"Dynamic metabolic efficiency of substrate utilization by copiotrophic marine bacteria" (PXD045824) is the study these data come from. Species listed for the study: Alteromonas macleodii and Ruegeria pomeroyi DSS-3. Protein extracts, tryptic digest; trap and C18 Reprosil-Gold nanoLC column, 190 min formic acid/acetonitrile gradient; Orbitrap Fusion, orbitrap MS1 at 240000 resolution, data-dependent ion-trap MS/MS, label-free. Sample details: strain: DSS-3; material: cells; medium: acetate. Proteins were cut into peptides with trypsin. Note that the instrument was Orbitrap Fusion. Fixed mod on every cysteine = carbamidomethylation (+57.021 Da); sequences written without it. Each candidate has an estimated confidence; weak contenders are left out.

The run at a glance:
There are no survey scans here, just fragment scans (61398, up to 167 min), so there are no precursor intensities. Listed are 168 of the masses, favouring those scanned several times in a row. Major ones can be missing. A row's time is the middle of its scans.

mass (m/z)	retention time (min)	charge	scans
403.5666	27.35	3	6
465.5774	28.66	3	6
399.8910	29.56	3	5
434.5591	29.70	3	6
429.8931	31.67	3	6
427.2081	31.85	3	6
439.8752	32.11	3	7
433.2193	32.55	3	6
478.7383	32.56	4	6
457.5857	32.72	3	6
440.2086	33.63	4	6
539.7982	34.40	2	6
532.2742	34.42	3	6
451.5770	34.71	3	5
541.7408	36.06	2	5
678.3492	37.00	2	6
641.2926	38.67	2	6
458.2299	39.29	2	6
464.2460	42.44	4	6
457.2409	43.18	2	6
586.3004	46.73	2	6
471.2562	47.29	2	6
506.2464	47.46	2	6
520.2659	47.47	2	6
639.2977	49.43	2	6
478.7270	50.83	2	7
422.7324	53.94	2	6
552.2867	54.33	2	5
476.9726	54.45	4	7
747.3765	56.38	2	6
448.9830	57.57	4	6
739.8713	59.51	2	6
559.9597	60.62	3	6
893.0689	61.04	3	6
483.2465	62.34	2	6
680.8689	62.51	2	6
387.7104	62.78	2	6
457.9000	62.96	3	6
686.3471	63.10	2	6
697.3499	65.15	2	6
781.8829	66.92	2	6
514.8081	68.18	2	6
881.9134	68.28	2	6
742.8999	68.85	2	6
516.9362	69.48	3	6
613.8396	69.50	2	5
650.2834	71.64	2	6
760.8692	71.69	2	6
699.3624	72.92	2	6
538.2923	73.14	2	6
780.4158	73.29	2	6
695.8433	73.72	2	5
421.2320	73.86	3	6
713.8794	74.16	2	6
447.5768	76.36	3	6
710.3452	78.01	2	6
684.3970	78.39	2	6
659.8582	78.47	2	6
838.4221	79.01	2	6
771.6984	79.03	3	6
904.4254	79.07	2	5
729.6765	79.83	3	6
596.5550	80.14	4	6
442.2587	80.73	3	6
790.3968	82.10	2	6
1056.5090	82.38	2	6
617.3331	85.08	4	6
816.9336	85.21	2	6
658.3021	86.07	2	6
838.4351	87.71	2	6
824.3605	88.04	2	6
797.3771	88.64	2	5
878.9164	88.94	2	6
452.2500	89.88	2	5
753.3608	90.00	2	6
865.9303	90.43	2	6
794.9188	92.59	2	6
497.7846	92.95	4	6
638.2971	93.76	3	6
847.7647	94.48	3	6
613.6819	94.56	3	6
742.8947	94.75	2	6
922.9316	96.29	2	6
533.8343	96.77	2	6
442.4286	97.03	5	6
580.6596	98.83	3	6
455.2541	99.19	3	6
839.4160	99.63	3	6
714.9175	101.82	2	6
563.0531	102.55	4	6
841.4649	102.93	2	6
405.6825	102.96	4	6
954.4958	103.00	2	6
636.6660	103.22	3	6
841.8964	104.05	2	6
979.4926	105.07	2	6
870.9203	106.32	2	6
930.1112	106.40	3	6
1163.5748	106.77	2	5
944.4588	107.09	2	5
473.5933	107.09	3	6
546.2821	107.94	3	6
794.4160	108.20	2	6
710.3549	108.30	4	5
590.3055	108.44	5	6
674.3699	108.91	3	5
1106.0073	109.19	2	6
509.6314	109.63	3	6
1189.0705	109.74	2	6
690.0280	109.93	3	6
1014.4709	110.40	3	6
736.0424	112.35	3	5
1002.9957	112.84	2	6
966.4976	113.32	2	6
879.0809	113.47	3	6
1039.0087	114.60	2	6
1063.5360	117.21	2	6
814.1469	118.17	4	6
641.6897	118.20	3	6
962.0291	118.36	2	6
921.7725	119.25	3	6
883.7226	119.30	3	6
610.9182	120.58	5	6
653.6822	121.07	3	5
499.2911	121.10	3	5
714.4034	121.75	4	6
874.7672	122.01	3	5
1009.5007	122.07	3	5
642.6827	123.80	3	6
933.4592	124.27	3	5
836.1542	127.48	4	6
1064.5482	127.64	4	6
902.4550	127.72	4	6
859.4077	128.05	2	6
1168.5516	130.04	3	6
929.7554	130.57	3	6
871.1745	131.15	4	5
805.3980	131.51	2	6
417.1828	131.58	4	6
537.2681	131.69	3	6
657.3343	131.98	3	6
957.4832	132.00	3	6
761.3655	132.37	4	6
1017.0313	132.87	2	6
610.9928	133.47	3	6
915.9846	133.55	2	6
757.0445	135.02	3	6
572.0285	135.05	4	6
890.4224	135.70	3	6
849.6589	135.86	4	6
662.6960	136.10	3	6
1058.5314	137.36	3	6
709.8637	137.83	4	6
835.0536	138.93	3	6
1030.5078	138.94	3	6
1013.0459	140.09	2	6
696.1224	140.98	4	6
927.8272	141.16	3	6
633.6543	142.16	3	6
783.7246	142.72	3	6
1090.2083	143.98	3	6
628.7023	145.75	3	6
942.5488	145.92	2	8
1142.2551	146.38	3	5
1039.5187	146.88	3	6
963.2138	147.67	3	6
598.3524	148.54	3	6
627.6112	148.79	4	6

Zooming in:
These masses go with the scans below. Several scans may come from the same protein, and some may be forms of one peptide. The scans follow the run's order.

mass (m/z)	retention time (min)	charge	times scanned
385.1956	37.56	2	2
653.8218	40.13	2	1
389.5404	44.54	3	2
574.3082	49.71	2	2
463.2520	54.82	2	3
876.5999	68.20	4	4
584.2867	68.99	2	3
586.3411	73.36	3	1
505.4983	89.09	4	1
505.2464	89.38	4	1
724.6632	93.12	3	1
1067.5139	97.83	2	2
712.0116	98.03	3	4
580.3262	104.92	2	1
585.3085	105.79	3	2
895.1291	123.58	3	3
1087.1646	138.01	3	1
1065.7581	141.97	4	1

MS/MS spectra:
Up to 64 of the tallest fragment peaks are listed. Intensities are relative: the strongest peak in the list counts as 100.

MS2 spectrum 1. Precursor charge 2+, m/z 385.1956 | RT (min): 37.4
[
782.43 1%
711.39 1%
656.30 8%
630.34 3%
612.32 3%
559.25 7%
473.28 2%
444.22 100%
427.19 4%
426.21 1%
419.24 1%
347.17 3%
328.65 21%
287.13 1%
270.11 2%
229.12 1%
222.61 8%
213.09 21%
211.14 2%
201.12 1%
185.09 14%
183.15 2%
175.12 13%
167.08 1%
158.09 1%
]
Annotation: y1 +R = 175.12, y3 +GD = 347.17, y4 +P = 444.22, y4(2+) = 222.61, y5 +D = 559.25, y6 +P = 656.30, y6(2+) = 328.65, b2 +IP = 211.14, y1-NH3 = 158.09, y4-H2O = 426.21, y4-NH3 = 427.19, a2 = 183.15, int(PD-CO) = 185.09, int(PD) = 213.09, int(DPG) = 270.11
Candidate: IPDPGDR (0.99)
Protein: Peptidase, M48 family (SPO0939, Q5LUW3)

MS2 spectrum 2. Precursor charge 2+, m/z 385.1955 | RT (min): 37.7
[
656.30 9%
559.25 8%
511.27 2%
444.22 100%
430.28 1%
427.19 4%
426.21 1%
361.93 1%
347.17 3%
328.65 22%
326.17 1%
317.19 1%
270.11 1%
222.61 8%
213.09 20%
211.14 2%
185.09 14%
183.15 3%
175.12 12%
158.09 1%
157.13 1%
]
Same precursor as scan 1 and at about the same time. Shared peaks include that scan's b2, y1, y3, y4, y4(2+), y5, y6 and y6(2+).
Annotation: y1 +R = 175.12, y3 +GD = 347.17, y4 +P = 444.22, y4(2+) = 222.61, y5 +D = 559.25, y6 +P = 656.30, y6(2+) = 328.65, b2 +IP = 211.14, b3 +D = 326.17, y1-NH3 = 158.09, y4-H2O = 426.21, y4-NH3 = 427.19, a2 = 183.15, int(PD-CO) = 185.09, int(PD) = 213.09, int(DPG) = 270.11
Candidate: IPDPGDR (0.99)
Protein: Peptidase, M48 family (SPO0939, Q5LUW3)

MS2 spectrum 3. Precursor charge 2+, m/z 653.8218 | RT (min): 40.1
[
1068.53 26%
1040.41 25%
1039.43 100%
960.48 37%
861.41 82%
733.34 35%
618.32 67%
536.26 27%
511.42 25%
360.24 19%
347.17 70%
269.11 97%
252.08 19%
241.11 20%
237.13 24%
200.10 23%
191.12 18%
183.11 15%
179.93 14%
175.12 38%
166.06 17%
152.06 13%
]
Annotation: y1 +R = 175.12, y3 +GK = 360.24, y5 +EE = 618.32, y6 +D = 733.34, y7 +Q = 861.41, y8 +V = 960.48, b3 +FAQ = 347.17, y9-NH3(2+) = 536.26, a2 = 191.12, int(AQ) = 200.10
Candidate: FAQVQDEEGKR (0.99)
Protein: Oxidoreductase, short chain dehydrogenase/reductase family (SPO1965, Q5LS05)

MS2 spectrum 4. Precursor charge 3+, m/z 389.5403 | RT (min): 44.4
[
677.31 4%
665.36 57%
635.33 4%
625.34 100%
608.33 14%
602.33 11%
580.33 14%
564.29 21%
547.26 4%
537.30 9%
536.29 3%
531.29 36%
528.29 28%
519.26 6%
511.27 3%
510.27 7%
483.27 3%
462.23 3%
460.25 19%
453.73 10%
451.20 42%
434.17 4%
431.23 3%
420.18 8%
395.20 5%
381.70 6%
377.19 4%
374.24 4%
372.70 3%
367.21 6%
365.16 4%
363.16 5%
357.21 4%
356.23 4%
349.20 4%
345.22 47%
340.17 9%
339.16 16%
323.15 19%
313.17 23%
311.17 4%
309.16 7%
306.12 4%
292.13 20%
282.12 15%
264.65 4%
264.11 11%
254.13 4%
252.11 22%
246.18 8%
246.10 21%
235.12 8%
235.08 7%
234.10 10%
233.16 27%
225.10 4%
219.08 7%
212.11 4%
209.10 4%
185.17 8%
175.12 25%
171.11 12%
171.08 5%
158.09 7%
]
Annotation: y1 +R = 175.12, y4 +NAA = 431.23, y5 +P = 528.29, y5(2+) = 264.65, y6 +P = 625.34, y6(2+) = 313.17, y7(2+) +H = 381.70, y9(2+) +GS = 453.73, y10(2+) +L = 510.27, y1-NH3 = 158.09, a2 = 233.16, int(GSH-H2O) = 264.11, int(GSH) = 282.12, int(PPN) = 309.16, int(LGSH) = 395.20
Candidate: FLGSHPPNAAR (0.98)
Protein: Peptidase, M48 family (SPO0939, Q5LUW3)
Probably co-isolated: NHAQLAADGIR, charge 3, m/z 389.21; its peaks: b2 = 252.11, b3 = 323.15, y3 = 345.22, b4 = 451.20, y4 = 460.25, y5 = 531.29, b5 = 564.29, y6 = 602.33, b6 = 635.33

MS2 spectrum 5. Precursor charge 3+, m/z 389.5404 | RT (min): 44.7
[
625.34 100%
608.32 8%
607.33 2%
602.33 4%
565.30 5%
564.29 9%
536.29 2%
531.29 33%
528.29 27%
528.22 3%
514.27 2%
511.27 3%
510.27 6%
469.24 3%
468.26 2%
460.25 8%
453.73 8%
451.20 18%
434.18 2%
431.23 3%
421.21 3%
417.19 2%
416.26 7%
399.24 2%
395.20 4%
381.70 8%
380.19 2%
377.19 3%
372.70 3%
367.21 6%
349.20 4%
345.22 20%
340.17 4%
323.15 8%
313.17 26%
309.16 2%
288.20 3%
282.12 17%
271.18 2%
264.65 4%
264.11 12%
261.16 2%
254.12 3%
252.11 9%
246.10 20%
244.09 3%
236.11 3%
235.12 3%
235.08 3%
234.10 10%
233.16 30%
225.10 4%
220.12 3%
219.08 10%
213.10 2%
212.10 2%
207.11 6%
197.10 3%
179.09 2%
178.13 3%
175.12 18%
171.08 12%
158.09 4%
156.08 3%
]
Same precursor as scan 4 and at about the same time. The peaks in common include scan 4's y4, y5, y5(2+), y6, y6(2+), y7(2+), y9(2+) and y10(2+).
Annotation: y1 +R = 175.12, y4 +NAA = 431.23, y5 +P = 528.29, y5(2+) = 264.65, y6 +P = 625.34, y6(2+) = 313.17, y7(2+) +H = 381.70, y9(2+) +GS = 453.73, y10(2+) +L = 510.27, b2 +FL = 261.16, y1-NH3 = 158.09, y5-NH3 = 511.27, y6-NH3 = 608.32, a2 = 233.16, int(SH-CO) = 197.10, int(PN) = 212.10, int(SH) = 225.10, int(GSH-H2O) = 264.11, int(GSH) = 282.12, int(PPN) = 309.16, int(PPNA) = 380.19, int(LGSH) = 395.20
Candidate: FLGSHPPNAAR (0.99)
Protein: Peptidase, M48 family (SPO0939, Q5LUW3)

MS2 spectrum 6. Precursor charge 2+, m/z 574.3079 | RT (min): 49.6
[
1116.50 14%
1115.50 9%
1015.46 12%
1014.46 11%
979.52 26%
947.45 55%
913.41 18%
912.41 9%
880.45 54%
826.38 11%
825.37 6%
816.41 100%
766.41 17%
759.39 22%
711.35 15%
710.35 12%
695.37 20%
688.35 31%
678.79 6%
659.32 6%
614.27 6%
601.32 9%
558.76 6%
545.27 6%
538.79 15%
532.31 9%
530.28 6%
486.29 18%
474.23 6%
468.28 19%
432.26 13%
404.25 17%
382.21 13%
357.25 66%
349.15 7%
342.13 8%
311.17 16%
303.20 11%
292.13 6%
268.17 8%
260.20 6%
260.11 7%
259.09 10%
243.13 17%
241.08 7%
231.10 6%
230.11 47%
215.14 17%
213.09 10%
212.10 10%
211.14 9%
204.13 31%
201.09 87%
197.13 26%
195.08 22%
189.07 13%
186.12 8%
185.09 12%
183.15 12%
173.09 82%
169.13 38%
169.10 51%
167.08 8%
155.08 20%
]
Annotation: y2 +GK = 204.13, y3 +V = 303.20, y4 +T = 404.25, y5 +Q = 532.31, y6 +Y = 695.37, y7 +A = 766.41, y8 +N = 880.45, y9 +V = 979.52, y10(2+) +P = 538.79, b2 +AP = 169.10, b3 +V = 268.17, b4 +N = 382.21, y2-H2O = 186.12, y10-NH3(2+) = 530.28, int(PVN) = 311.17, int(NAY) = 349.15, int(PVNAY) = 545.27
Candidate: APVNAYQTVGK (0.99)
Protein: Peptidase, M48 family (SPO0939, Q5LUW3)

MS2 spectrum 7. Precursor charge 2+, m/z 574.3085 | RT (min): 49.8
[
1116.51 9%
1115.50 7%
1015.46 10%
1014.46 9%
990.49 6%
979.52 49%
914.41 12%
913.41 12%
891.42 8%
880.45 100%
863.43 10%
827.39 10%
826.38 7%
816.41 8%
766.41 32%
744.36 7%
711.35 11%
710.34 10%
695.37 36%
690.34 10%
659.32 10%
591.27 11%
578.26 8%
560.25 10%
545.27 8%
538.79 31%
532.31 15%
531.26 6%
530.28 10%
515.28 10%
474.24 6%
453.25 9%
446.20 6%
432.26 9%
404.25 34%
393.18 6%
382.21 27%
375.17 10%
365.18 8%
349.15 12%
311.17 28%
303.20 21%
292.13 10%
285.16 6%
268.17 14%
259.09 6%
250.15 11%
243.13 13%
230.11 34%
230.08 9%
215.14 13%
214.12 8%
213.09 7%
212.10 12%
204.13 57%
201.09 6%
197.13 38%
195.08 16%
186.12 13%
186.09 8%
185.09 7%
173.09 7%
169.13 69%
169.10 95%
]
Same precursor as scan 6 and at about the same time. The peaks in common include scan 6's y3, y4, y5, y6, y7, y8, y9 and y10(2+).
Annotation: y2 +GK = 204.13, y3 +V = 303.20, y4 +T = 404.25, y5 +Q = 532.31, y6 +Y = 695.37, y7 +A = 766.41, y8 +N = 880.45, y9 +V = 979.52, y10(2+) +P = 538.79, b2 +AP = 169.10, b3 +V = 268.17, b4 +N = 382.21, b5 +A = 453.25, y2-H2O = 186.12, y5-NH3 = 515.28, y8-NH3 = 863.43, y10-NH3(2+) = 530.28, b3-H2O = 250.15, b4-NH3 = 365.18, int(PV-CO) = 169.13, int(NA) = 186.09, int(PV) = 197.13, int(QT-H2O) = 212.10, int(VN) = 214.12, int(QT) = 230.11, int(VNA) = 285.16, int(YQ) = 292.13, int(PVN) = 311.17, int(NAY) = 349.15, int(YQT-H2O) = 375.17, int(YQT) = 393.18, int(PVNAY) = 545.27
Candidate: APVNAYQTVGK (0.99)
Protein: Peptidase, M48 family (SPO0939, Q5LUW3)

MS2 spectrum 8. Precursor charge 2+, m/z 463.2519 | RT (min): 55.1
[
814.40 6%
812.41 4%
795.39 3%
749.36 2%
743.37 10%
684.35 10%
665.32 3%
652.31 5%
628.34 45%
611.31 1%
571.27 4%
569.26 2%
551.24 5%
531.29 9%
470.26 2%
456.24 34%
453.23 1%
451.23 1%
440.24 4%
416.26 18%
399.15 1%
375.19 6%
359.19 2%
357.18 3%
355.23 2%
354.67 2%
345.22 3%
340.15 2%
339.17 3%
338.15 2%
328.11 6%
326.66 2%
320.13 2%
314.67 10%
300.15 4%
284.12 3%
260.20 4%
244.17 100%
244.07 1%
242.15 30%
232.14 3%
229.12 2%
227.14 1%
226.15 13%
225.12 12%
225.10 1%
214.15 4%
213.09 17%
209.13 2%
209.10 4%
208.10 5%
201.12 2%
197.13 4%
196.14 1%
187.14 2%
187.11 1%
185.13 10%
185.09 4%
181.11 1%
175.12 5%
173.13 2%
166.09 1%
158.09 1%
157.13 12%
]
Annotation: y2 +PK = 244.17, y3 +D = 359.19, y4 +P = 456.24, y5 +D = 571.27, y6 +I = 684.35, y7 +Q = 812.41, b2 +IQ = 242.15, b3 +I = 355.23, b4 +D = 470.26, y2-H2O = 226.15, y2-NH3 = 227.14, y7-NH3 = 795.39, b2-NH3 = 225.12, b4-NH3 = 453.23, a2 = 214.15, int(DP-CO) = 185.09, int(ID-CO) = 201.12, int(DP) = 213.09, int(ID) = 229.12, int(DPD) = 328.11, int(QID) = 357.18
Candidate: IQIDPDPK (0.99)
Protein: Peptidase, M48 family (SPO0939, Q5LUW3)

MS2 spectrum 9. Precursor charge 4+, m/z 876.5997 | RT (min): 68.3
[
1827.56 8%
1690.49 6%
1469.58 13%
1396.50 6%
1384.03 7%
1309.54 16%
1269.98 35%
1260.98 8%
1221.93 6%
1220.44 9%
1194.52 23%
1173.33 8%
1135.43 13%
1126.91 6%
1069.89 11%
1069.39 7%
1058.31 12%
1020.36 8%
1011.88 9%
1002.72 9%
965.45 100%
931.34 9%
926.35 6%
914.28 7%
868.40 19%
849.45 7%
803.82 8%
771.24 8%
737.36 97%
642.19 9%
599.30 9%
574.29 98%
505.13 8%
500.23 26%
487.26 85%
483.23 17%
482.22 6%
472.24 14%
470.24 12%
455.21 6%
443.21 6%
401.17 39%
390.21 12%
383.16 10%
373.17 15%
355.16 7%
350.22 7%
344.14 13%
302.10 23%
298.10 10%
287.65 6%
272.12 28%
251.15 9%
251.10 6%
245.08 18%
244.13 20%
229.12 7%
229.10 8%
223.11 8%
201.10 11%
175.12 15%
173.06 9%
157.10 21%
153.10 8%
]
Annotation: no ion series assigned
Candidate: none found

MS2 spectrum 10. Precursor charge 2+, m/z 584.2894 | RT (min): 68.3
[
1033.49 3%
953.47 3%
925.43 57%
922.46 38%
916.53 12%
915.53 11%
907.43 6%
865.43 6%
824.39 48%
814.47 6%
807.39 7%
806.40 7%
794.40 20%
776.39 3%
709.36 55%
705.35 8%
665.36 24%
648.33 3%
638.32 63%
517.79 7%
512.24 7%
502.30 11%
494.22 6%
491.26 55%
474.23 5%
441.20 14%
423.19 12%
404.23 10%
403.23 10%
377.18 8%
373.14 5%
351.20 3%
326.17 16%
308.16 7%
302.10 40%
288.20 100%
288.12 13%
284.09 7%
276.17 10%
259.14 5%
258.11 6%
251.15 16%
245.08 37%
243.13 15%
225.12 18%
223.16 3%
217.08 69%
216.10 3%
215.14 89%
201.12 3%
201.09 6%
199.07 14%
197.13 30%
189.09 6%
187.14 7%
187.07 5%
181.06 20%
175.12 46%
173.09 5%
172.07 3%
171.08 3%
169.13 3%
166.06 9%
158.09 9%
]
Annotation: y1 +R = 175.12, y2 +T = 276.17, y3 +Q = 404.23, y4 +S = 491.26, y5 +F = 638.32, y6 +A = 709.36, y7 +D = 824.39, y8 +T = 925.43, b2 +EL = 243.13, y1-NH3 = 158.09, y2-NH3 = 259.14, y4-NH3 = 474.23, y8-H2O = 907.43, b2-H2O = 225.12, b3-H2O = 326.17, b4-H2O = 441.20, a2 = 215.14, int(DA) = 187.07, int(TD-CO) = 189.09, int(TD-H2O) = 199.07, int(SQ) = 216.10, int(TD) = 217.08, int(TDA) = 288.12
Candidate: ELTDAFSQTR (0.90)
Protein: Oxidoreductase, short chain dehydrogenase/reductase family (SPO1965, Q5LS05)
Probably co-isolated: DEGAEYVDIR, charge 2, m/z 583.77; its peaks: b2 = 245.08, y2 = 288.20, b3 = 302.10, b4 = 373.14, y3 = 403.23, y4 = 502.30, y5 = 665.36, y6 = 794.40, y8 = 922.46

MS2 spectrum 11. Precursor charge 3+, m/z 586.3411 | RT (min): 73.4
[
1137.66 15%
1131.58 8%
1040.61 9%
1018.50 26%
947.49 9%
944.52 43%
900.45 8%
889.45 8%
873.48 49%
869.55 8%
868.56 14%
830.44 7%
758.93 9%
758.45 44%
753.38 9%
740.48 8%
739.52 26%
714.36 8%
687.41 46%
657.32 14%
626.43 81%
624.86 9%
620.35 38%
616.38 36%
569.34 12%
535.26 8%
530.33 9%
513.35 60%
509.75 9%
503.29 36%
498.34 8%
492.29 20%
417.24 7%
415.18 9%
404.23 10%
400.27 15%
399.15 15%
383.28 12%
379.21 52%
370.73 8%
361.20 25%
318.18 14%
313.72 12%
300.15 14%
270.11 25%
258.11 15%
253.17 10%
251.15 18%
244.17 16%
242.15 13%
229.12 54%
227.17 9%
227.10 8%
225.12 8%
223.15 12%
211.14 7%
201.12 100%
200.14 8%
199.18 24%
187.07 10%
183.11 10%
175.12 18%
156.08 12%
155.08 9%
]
Annotation: y2 +PK = 244.17, y3 +R = 400.27, y4 +L = 513.35, y5 +I = 626.43, y5(2+) = 313.72, y6 +I = 739.52, y7 +E = 868.56, y9 +GD = 1040.61, y10 +P = 1137.66, y10(2+) = 569.34, b2 +LQ = 242.15, b3 +H = 379.21, b4 +I = 492.29, b5 +Q = 620.35, b8 +PGD = 889.45, b9 +E = 1018.50, b9(2+) = 509.75, b10 +I = 1131.58, y11-NH3(2+) = 624.86, b2-NH3 = 225.12, b3-H2O = 361.20, int(PG) = 155.08, int(II-CO) = 199.18, int(HI-CO) = 223.15, int(II) = 227.17, int(HI) = 251.15, int(PGD) = 270.11, int(ILR) = 383.28, int(PGDE) = 399.15
Candidate: LQHIQPGDEIILRPK (0.90)
Protein: ferredoxin--NADP(+) reductase (SPO2637, Q5LQ59)
Probably co-isolated: DLADAAIVQTR, charge 2, m/z 586.82; its peaks: y1 = 175.12, b2 = 229.12, b3 = 300.15, y3 = 404.23, b4 = 415.18, y4 = 503.29, y5 = 616.38, y6 = 687.41, y7 = 758.45, y8 = 873.48, y9 = 944.52

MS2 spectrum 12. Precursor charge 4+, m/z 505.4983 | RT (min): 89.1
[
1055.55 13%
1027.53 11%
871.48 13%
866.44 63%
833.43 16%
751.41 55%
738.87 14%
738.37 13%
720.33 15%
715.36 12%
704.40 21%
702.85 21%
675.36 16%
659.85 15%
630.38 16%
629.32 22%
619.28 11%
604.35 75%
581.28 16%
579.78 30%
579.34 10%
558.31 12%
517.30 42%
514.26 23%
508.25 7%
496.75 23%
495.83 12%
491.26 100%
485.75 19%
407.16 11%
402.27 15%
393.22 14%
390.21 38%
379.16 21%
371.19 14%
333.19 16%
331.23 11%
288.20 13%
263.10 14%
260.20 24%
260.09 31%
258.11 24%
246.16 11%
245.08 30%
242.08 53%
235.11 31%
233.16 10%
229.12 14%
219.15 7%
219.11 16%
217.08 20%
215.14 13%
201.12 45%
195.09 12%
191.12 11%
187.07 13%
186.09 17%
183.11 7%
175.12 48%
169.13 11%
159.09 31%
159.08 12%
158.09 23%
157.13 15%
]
Annotation: y1 +R = 175.12, y2 +I = 288.20, y6 = 704.40, y7 +E = 833.43, y8(2+) +H = 485.75, y9(2+) +G = 514.26, y10(2+) +M = 579.78, y11(2+) +V = 629.32, y12(2+) +F = 702.85, y13(2+) +A = 738.37, b2 +NA = 186.09, a2 = 158.09, y13(2+) M+1 = 738.87
Candidate: NADELAFVMGHEAAHHIR with an M+1 precursor (0.98)
Protein: Peptidase, M48 family (SPO0939, Q5LUW3)

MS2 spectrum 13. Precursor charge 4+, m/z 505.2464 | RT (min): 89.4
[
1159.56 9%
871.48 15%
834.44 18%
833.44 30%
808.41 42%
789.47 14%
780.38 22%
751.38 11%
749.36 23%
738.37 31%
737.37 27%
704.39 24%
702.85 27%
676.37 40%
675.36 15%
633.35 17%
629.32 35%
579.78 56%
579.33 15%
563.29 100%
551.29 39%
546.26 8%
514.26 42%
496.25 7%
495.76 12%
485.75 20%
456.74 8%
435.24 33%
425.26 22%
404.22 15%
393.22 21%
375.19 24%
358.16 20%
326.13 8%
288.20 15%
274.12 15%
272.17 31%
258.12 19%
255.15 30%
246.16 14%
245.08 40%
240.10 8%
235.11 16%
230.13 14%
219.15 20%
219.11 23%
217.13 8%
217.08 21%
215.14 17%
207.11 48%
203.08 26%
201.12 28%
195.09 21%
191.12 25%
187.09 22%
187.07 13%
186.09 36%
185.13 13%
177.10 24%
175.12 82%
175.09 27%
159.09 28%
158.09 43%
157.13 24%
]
Annotation: y1 +R = 175.12, y2 +I = 288.20, y3 +H = 425.26, y5 +AH = 633.35, y6 +A = 704.39, y7 +E = 833.44, y8(2+) +H = 485.75, y9(2+) +G = 514.26, y10(2+) +M = 579.78, y11(2+) +V = 629.32, y12(2+) +F = 702.85, y13(2+) +A = 738.37, b2 +NA = 186.09, a2 = 158.09, int(MGH) = 326.13, int(DEL) = 358.16
Candidate: NADELAFVMGHEAAHHIR (0.99)
Protein: Peptidase, M48 family (SPO0939, Q5LUW3)
Probably co-isolated: AMAWFASAR, charge 2, m/z 505.75; its peaks: b2 = 203.08, y2 = 246.16, b3 = 274.12, y4 = 404.22, y5 = 551.29, y6 = 737.37, y7 = 808.41

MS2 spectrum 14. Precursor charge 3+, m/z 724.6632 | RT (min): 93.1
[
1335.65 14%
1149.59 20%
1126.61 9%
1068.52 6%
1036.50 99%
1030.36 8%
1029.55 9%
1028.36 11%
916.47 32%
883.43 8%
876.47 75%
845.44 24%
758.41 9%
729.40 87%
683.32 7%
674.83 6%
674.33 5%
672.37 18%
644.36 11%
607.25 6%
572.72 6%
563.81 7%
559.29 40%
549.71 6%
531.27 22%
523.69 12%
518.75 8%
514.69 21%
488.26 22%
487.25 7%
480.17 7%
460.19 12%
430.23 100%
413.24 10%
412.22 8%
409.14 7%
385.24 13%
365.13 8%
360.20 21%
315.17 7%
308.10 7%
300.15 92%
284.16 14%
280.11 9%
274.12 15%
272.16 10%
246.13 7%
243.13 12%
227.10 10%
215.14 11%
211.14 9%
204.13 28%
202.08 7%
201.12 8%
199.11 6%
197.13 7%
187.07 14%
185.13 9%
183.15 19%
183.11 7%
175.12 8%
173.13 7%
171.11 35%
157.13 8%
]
Annotation: no ion series assigned
Candidate: none found

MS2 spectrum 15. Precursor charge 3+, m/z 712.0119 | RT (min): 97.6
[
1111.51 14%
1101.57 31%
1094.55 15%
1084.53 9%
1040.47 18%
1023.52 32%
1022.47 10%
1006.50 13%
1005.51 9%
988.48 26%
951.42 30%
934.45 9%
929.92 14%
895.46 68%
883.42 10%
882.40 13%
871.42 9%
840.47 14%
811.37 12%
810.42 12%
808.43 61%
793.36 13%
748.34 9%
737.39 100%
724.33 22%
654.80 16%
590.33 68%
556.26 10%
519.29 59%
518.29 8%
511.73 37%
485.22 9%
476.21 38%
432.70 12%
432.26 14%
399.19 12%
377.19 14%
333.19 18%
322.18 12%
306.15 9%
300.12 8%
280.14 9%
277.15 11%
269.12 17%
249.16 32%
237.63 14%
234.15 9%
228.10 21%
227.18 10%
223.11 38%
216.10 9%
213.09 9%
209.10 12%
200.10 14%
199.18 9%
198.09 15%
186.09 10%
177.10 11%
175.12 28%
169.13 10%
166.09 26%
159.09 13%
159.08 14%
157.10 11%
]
Annotation: y1 +R = 175.12, y3 +SA = 333.19, y4 +V = 432.26, y5 +S = 519.29, y6 +A = 590.33, y7 +F = 737.39, y8 +A = 808.43, y9 +S = 895.46, y10 +Q = 1023.52, y11 +A = 1094.55, b4 = 399.19, b7 +PPM = 724.33, b8 +S = 811.37, b9 +A = 882.40, b11 +SA = 1040.47, b12 +A = 1111.51, y10-H2O = 1005.51, y10-NH3 = 1006.50, b8-H2O = 793.36, b10-H2O = 951.42, b11-H2O = 1022.47, a2 = 169.13, int(SA) = 159.08, int(QS-H2O) = 198.09, int(AQ) = 200.10, int(PD) = 213.09, int(QS) = 216.10, int(PDS) = 300.12, int(SAF) = 306.15
Candidate: VPDSPPMSASAAQSAFASVSAR (0.98)
Protein: Peptidase, M48 family (SPO0939, Q5LUW3)

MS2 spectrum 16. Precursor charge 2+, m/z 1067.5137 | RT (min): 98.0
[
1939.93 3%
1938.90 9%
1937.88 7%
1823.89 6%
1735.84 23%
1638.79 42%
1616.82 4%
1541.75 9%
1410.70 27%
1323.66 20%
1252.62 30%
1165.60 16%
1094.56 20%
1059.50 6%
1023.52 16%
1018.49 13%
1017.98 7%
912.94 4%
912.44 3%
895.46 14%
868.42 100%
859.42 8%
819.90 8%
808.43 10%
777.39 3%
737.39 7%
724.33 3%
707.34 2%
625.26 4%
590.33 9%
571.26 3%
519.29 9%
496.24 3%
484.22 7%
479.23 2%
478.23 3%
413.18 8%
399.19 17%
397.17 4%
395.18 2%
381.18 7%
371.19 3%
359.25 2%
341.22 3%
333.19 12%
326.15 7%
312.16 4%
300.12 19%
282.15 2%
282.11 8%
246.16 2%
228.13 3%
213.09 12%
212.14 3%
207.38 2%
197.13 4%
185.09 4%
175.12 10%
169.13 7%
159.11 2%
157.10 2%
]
The same neutral mass as scan 15, in a different charge state and at about the same time. The peaks in common include scan 15's y3, y5, y6, y7, y8, y9, y10 and y11.
Annotation: y1 +R = 175.12, y2 +A = 246.16, y3 +S = 333.19, y5 +SV = 519.29, y6 +A = 590.33, y7 +F = 737.39, y8 +A = 808.43, y9 +S = 895.46, y10 +Q = 1023.52, y11 +A = 1094.56, y12 +A = 1165.60, y13 +S = 1252.62, y14 +A = 1323.66, y15 +S = 1410.70, y16 +M = 1541.75, y17 +P = 1638.79, y17(2+) = 819.90, y18 +P = 1735.84, y18(2+) = 868.42, y21(2+) +PDS = 1017.98, b2 +VP = 197.13, b3 +D = 312.16, b4 +S = 399.19, b5 +P = 496.24, b7 +PM = 724.33, y18-H2O(2+) = 859.42, b4-H2O = 381.18, b5-H2O = 478.23, a2 = 169.13, a4 = 371.19, int(SP-CO) = 157.10, int(SP) = 185.09, int(PD) = 213.09, int(PDS-H2O) = 282.11, int(SPP) = 282.15, int(PDS) = 300.12, int(PPM) = 326.15, int(PDSP) = 397.17, int(SPPM) = 413.18, int(PPMSA) = 484.22, int(PPMSAS) = 571.26, int(PDSPPM) = 625.26, y21(2+) M+1 = 1018.49
Candidate: VPDSPPMSASAAQSAFASVSAR (0.99)
Protein: Peptidase, M48 family (SPO0939, Q5LUW3)

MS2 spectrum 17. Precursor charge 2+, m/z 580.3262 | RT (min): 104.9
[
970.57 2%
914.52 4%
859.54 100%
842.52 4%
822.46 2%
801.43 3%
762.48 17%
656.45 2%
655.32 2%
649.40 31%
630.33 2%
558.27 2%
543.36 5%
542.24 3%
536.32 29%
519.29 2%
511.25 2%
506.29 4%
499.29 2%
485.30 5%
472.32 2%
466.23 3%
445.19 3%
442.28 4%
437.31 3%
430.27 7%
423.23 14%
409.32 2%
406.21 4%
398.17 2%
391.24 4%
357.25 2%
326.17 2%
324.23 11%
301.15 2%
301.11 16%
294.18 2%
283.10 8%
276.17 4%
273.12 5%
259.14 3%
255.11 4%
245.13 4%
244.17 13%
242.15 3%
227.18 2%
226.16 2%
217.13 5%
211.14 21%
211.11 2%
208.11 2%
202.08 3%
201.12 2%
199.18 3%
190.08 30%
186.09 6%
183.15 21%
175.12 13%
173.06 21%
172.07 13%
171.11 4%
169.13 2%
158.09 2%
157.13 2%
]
Annotation: y1 +R = 175.12, y2 +T = 276.17, y3 +F = 423.23, y4 +I = 536.32, y5 +I = 649.40, y6 +L = 762.48, y7 +P = 859.54, y7(2+) = 430.27, b2 +N[Deamidated]G = 173.06, b3 +Q = 301.11, b4 +P = 398.17, b5 +L = 511.25, y1-NH3 = 158.09, y2-NH3 = 259.14, y3-NH3 = 406.21, y4-NH3 = 519.29, y7-NH3 = 842.52, y8-NH3 = 970.57, y8-H2O(2+) = 485.30, b3-H2O = 283.10, a3 = 273.12, int(PL-CO) = 183.15, int(GQ) = 186.09, int(LI-CO) = 199.18, int(PL) = 211.14, int(LI) = 227.18, int(PLI) = 324.23, int(PLII) = 437.31
Candidate: N[Deamidated]GQPLIIFTR (0.98)
Protein: Peptidase, M48 family (SPO0939, Q5LUW3)

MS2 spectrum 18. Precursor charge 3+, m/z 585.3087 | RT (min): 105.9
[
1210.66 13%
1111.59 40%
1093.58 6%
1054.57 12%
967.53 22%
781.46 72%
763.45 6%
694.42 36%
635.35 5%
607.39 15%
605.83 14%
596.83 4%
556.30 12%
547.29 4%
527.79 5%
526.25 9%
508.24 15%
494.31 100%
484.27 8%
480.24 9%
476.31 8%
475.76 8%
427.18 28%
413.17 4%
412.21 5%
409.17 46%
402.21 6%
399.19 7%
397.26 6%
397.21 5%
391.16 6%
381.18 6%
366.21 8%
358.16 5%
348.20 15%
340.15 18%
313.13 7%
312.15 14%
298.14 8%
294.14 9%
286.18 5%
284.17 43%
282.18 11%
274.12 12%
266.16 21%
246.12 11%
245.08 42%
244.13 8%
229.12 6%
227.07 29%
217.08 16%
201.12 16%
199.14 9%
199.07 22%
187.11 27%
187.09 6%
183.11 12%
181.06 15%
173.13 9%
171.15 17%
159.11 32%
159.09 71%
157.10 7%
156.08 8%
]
Annotation: no ion series assigned
Candidate: not identified

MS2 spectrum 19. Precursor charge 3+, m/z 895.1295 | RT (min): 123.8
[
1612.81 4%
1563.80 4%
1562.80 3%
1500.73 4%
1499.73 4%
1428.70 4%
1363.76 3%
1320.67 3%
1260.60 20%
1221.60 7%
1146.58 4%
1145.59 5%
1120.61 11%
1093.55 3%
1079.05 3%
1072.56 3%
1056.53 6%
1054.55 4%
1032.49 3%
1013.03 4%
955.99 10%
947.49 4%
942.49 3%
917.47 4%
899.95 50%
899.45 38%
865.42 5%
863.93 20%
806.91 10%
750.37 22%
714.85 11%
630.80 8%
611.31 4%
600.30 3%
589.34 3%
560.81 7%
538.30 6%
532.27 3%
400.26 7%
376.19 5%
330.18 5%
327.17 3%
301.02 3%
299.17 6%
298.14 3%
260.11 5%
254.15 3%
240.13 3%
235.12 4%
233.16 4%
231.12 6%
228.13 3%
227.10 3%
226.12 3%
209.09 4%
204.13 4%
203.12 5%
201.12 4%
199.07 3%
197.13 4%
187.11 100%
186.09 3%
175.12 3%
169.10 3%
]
Annotation: no ion series assigned
Candidate: none found

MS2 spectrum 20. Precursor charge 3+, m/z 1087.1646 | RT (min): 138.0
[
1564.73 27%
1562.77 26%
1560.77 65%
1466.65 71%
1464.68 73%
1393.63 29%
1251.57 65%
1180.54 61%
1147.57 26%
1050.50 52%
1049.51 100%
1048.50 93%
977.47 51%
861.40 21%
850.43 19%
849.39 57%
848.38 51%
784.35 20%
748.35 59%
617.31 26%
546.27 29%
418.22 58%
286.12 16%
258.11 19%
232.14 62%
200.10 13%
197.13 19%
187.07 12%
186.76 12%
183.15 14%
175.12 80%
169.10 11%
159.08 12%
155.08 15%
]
Annotation: y1 +R = 175.12, y2 +G = 232.14, y3 +W = 418.22, y4 +Q = 546.27, y5 +A = 617.31, y6 +M = 748.35, y7 +T = 849.39, y8 +Q = 977.47, y9 +A = 1048.50, y10 +V = 1147.57, y12 +DM = 1393.63, y13 +A = 1464.68, b13 = 1180.54, b14 +A = 1251.57, int(GE-CO) = 159.08, int(GE) = 187.07, int(AQ) = 200.10, int(GEA) = 258.11, y9 M+1 = 1049.51
Candidate: AMGGEAIAHGADVADEAQVADMVAQTMAQWGR with an M+2 precursor (0.85); alternatively something else (0.15)
Protein: Oxidoreductase, short chain dehydrogenase/reductase family (SPO1965, Q5LS05)

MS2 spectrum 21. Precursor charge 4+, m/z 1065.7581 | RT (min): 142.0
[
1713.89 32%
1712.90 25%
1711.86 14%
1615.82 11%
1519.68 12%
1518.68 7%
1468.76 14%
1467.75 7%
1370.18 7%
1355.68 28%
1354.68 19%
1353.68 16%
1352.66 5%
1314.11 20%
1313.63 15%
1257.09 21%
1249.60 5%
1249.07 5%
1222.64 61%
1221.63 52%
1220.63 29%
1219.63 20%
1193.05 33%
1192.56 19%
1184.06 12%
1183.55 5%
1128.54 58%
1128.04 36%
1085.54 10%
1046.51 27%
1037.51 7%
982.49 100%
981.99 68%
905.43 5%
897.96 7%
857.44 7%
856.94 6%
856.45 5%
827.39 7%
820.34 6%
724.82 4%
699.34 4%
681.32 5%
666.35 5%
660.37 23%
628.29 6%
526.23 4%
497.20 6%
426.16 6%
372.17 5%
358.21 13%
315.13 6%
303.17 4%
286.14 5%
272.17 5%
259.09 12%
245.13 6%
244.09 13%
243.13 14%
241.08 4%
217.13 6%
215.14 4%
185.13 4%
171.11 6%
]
Annotation: no ion series assigned
Candidate: unassigned

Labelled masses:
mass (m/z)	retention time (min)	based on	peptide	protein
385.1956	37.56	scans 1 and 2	IPDPGDR	Peptidase, M48 family (Q5LUW3)
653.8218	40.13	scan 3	FAQVQDEEGKR	Oxidoreductase, short chain dehydrogenase/reductase family (Q5LS05)
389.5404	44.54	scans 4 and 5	FLGSHPPNAAR	Peptidase, M48 family (Q5LUW3)
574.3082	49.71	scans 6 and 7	APVNAYQTVGK	Peptidase, M48 family (Q5LUW3)
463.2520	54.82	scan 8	IQIDPDPK	Peptidase, M48 family (Q5LUW3)
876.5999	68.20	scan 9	not assigned	-
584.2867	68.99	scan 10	ELTDAFSQTR	Oxidoreductase, short chain dehydrogenase/reductase family (Q5LS05)
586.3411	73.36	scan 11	LQHIQPGDEIILRPK	ferredoxin--NADP(+) reductase (Q5LQ59)
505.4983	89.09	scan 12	NADELAFVMGHEAAHHIR with an M+1 precursor	Peptidase, M48 family (Q5LUW3)
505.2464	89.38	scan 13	NADELAFVMGHEAAHHIR	Peptidase, M48 family (Q5LUW3)
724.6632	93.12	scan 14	not assigned	-
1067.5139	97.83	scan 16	VPDSPPMSASAAQSAFASVSAR	Peptidase, M48 family (Q5LUW3)
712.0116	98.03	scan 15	VPDSPPMSASAAQSAFASVSAR	Peptidase, M48 family (Q5LUW3)
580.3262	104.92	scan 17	N[Deamidated]GQPLIIFTR	Peptidase, M48 family (Q5LUW3)
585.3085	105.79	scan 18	not assigned	-
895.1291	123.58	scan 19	not assigned	-
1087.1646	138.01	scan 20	AMGGEAIAHGADVADEAQVADMVAQTMAQWGR with an M+2 precursor	Oxidoreductase, short chain dehydrogenase/reductase family (Q5LS05)
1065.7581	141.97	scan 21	not assigned	-

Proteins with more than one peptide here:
- Scans 1, 2, 4, 5, 6, 7, 8, 12, 13, 15, 16 and 17: 7 peptides of Peptidase, M48 family (SPO0939, Q5LUW3). These scans cover residues 31-52, 74-102, 110-127 and 206-223 of its 238 residues.
- Scans 3, 10 and 20: 3 peptides of Oxidoreductase, short chain dehydrogenase/reductase family (SPO1965, Q5LS05). These scans cover residues 62-93 and 271-291 of its 309 residues.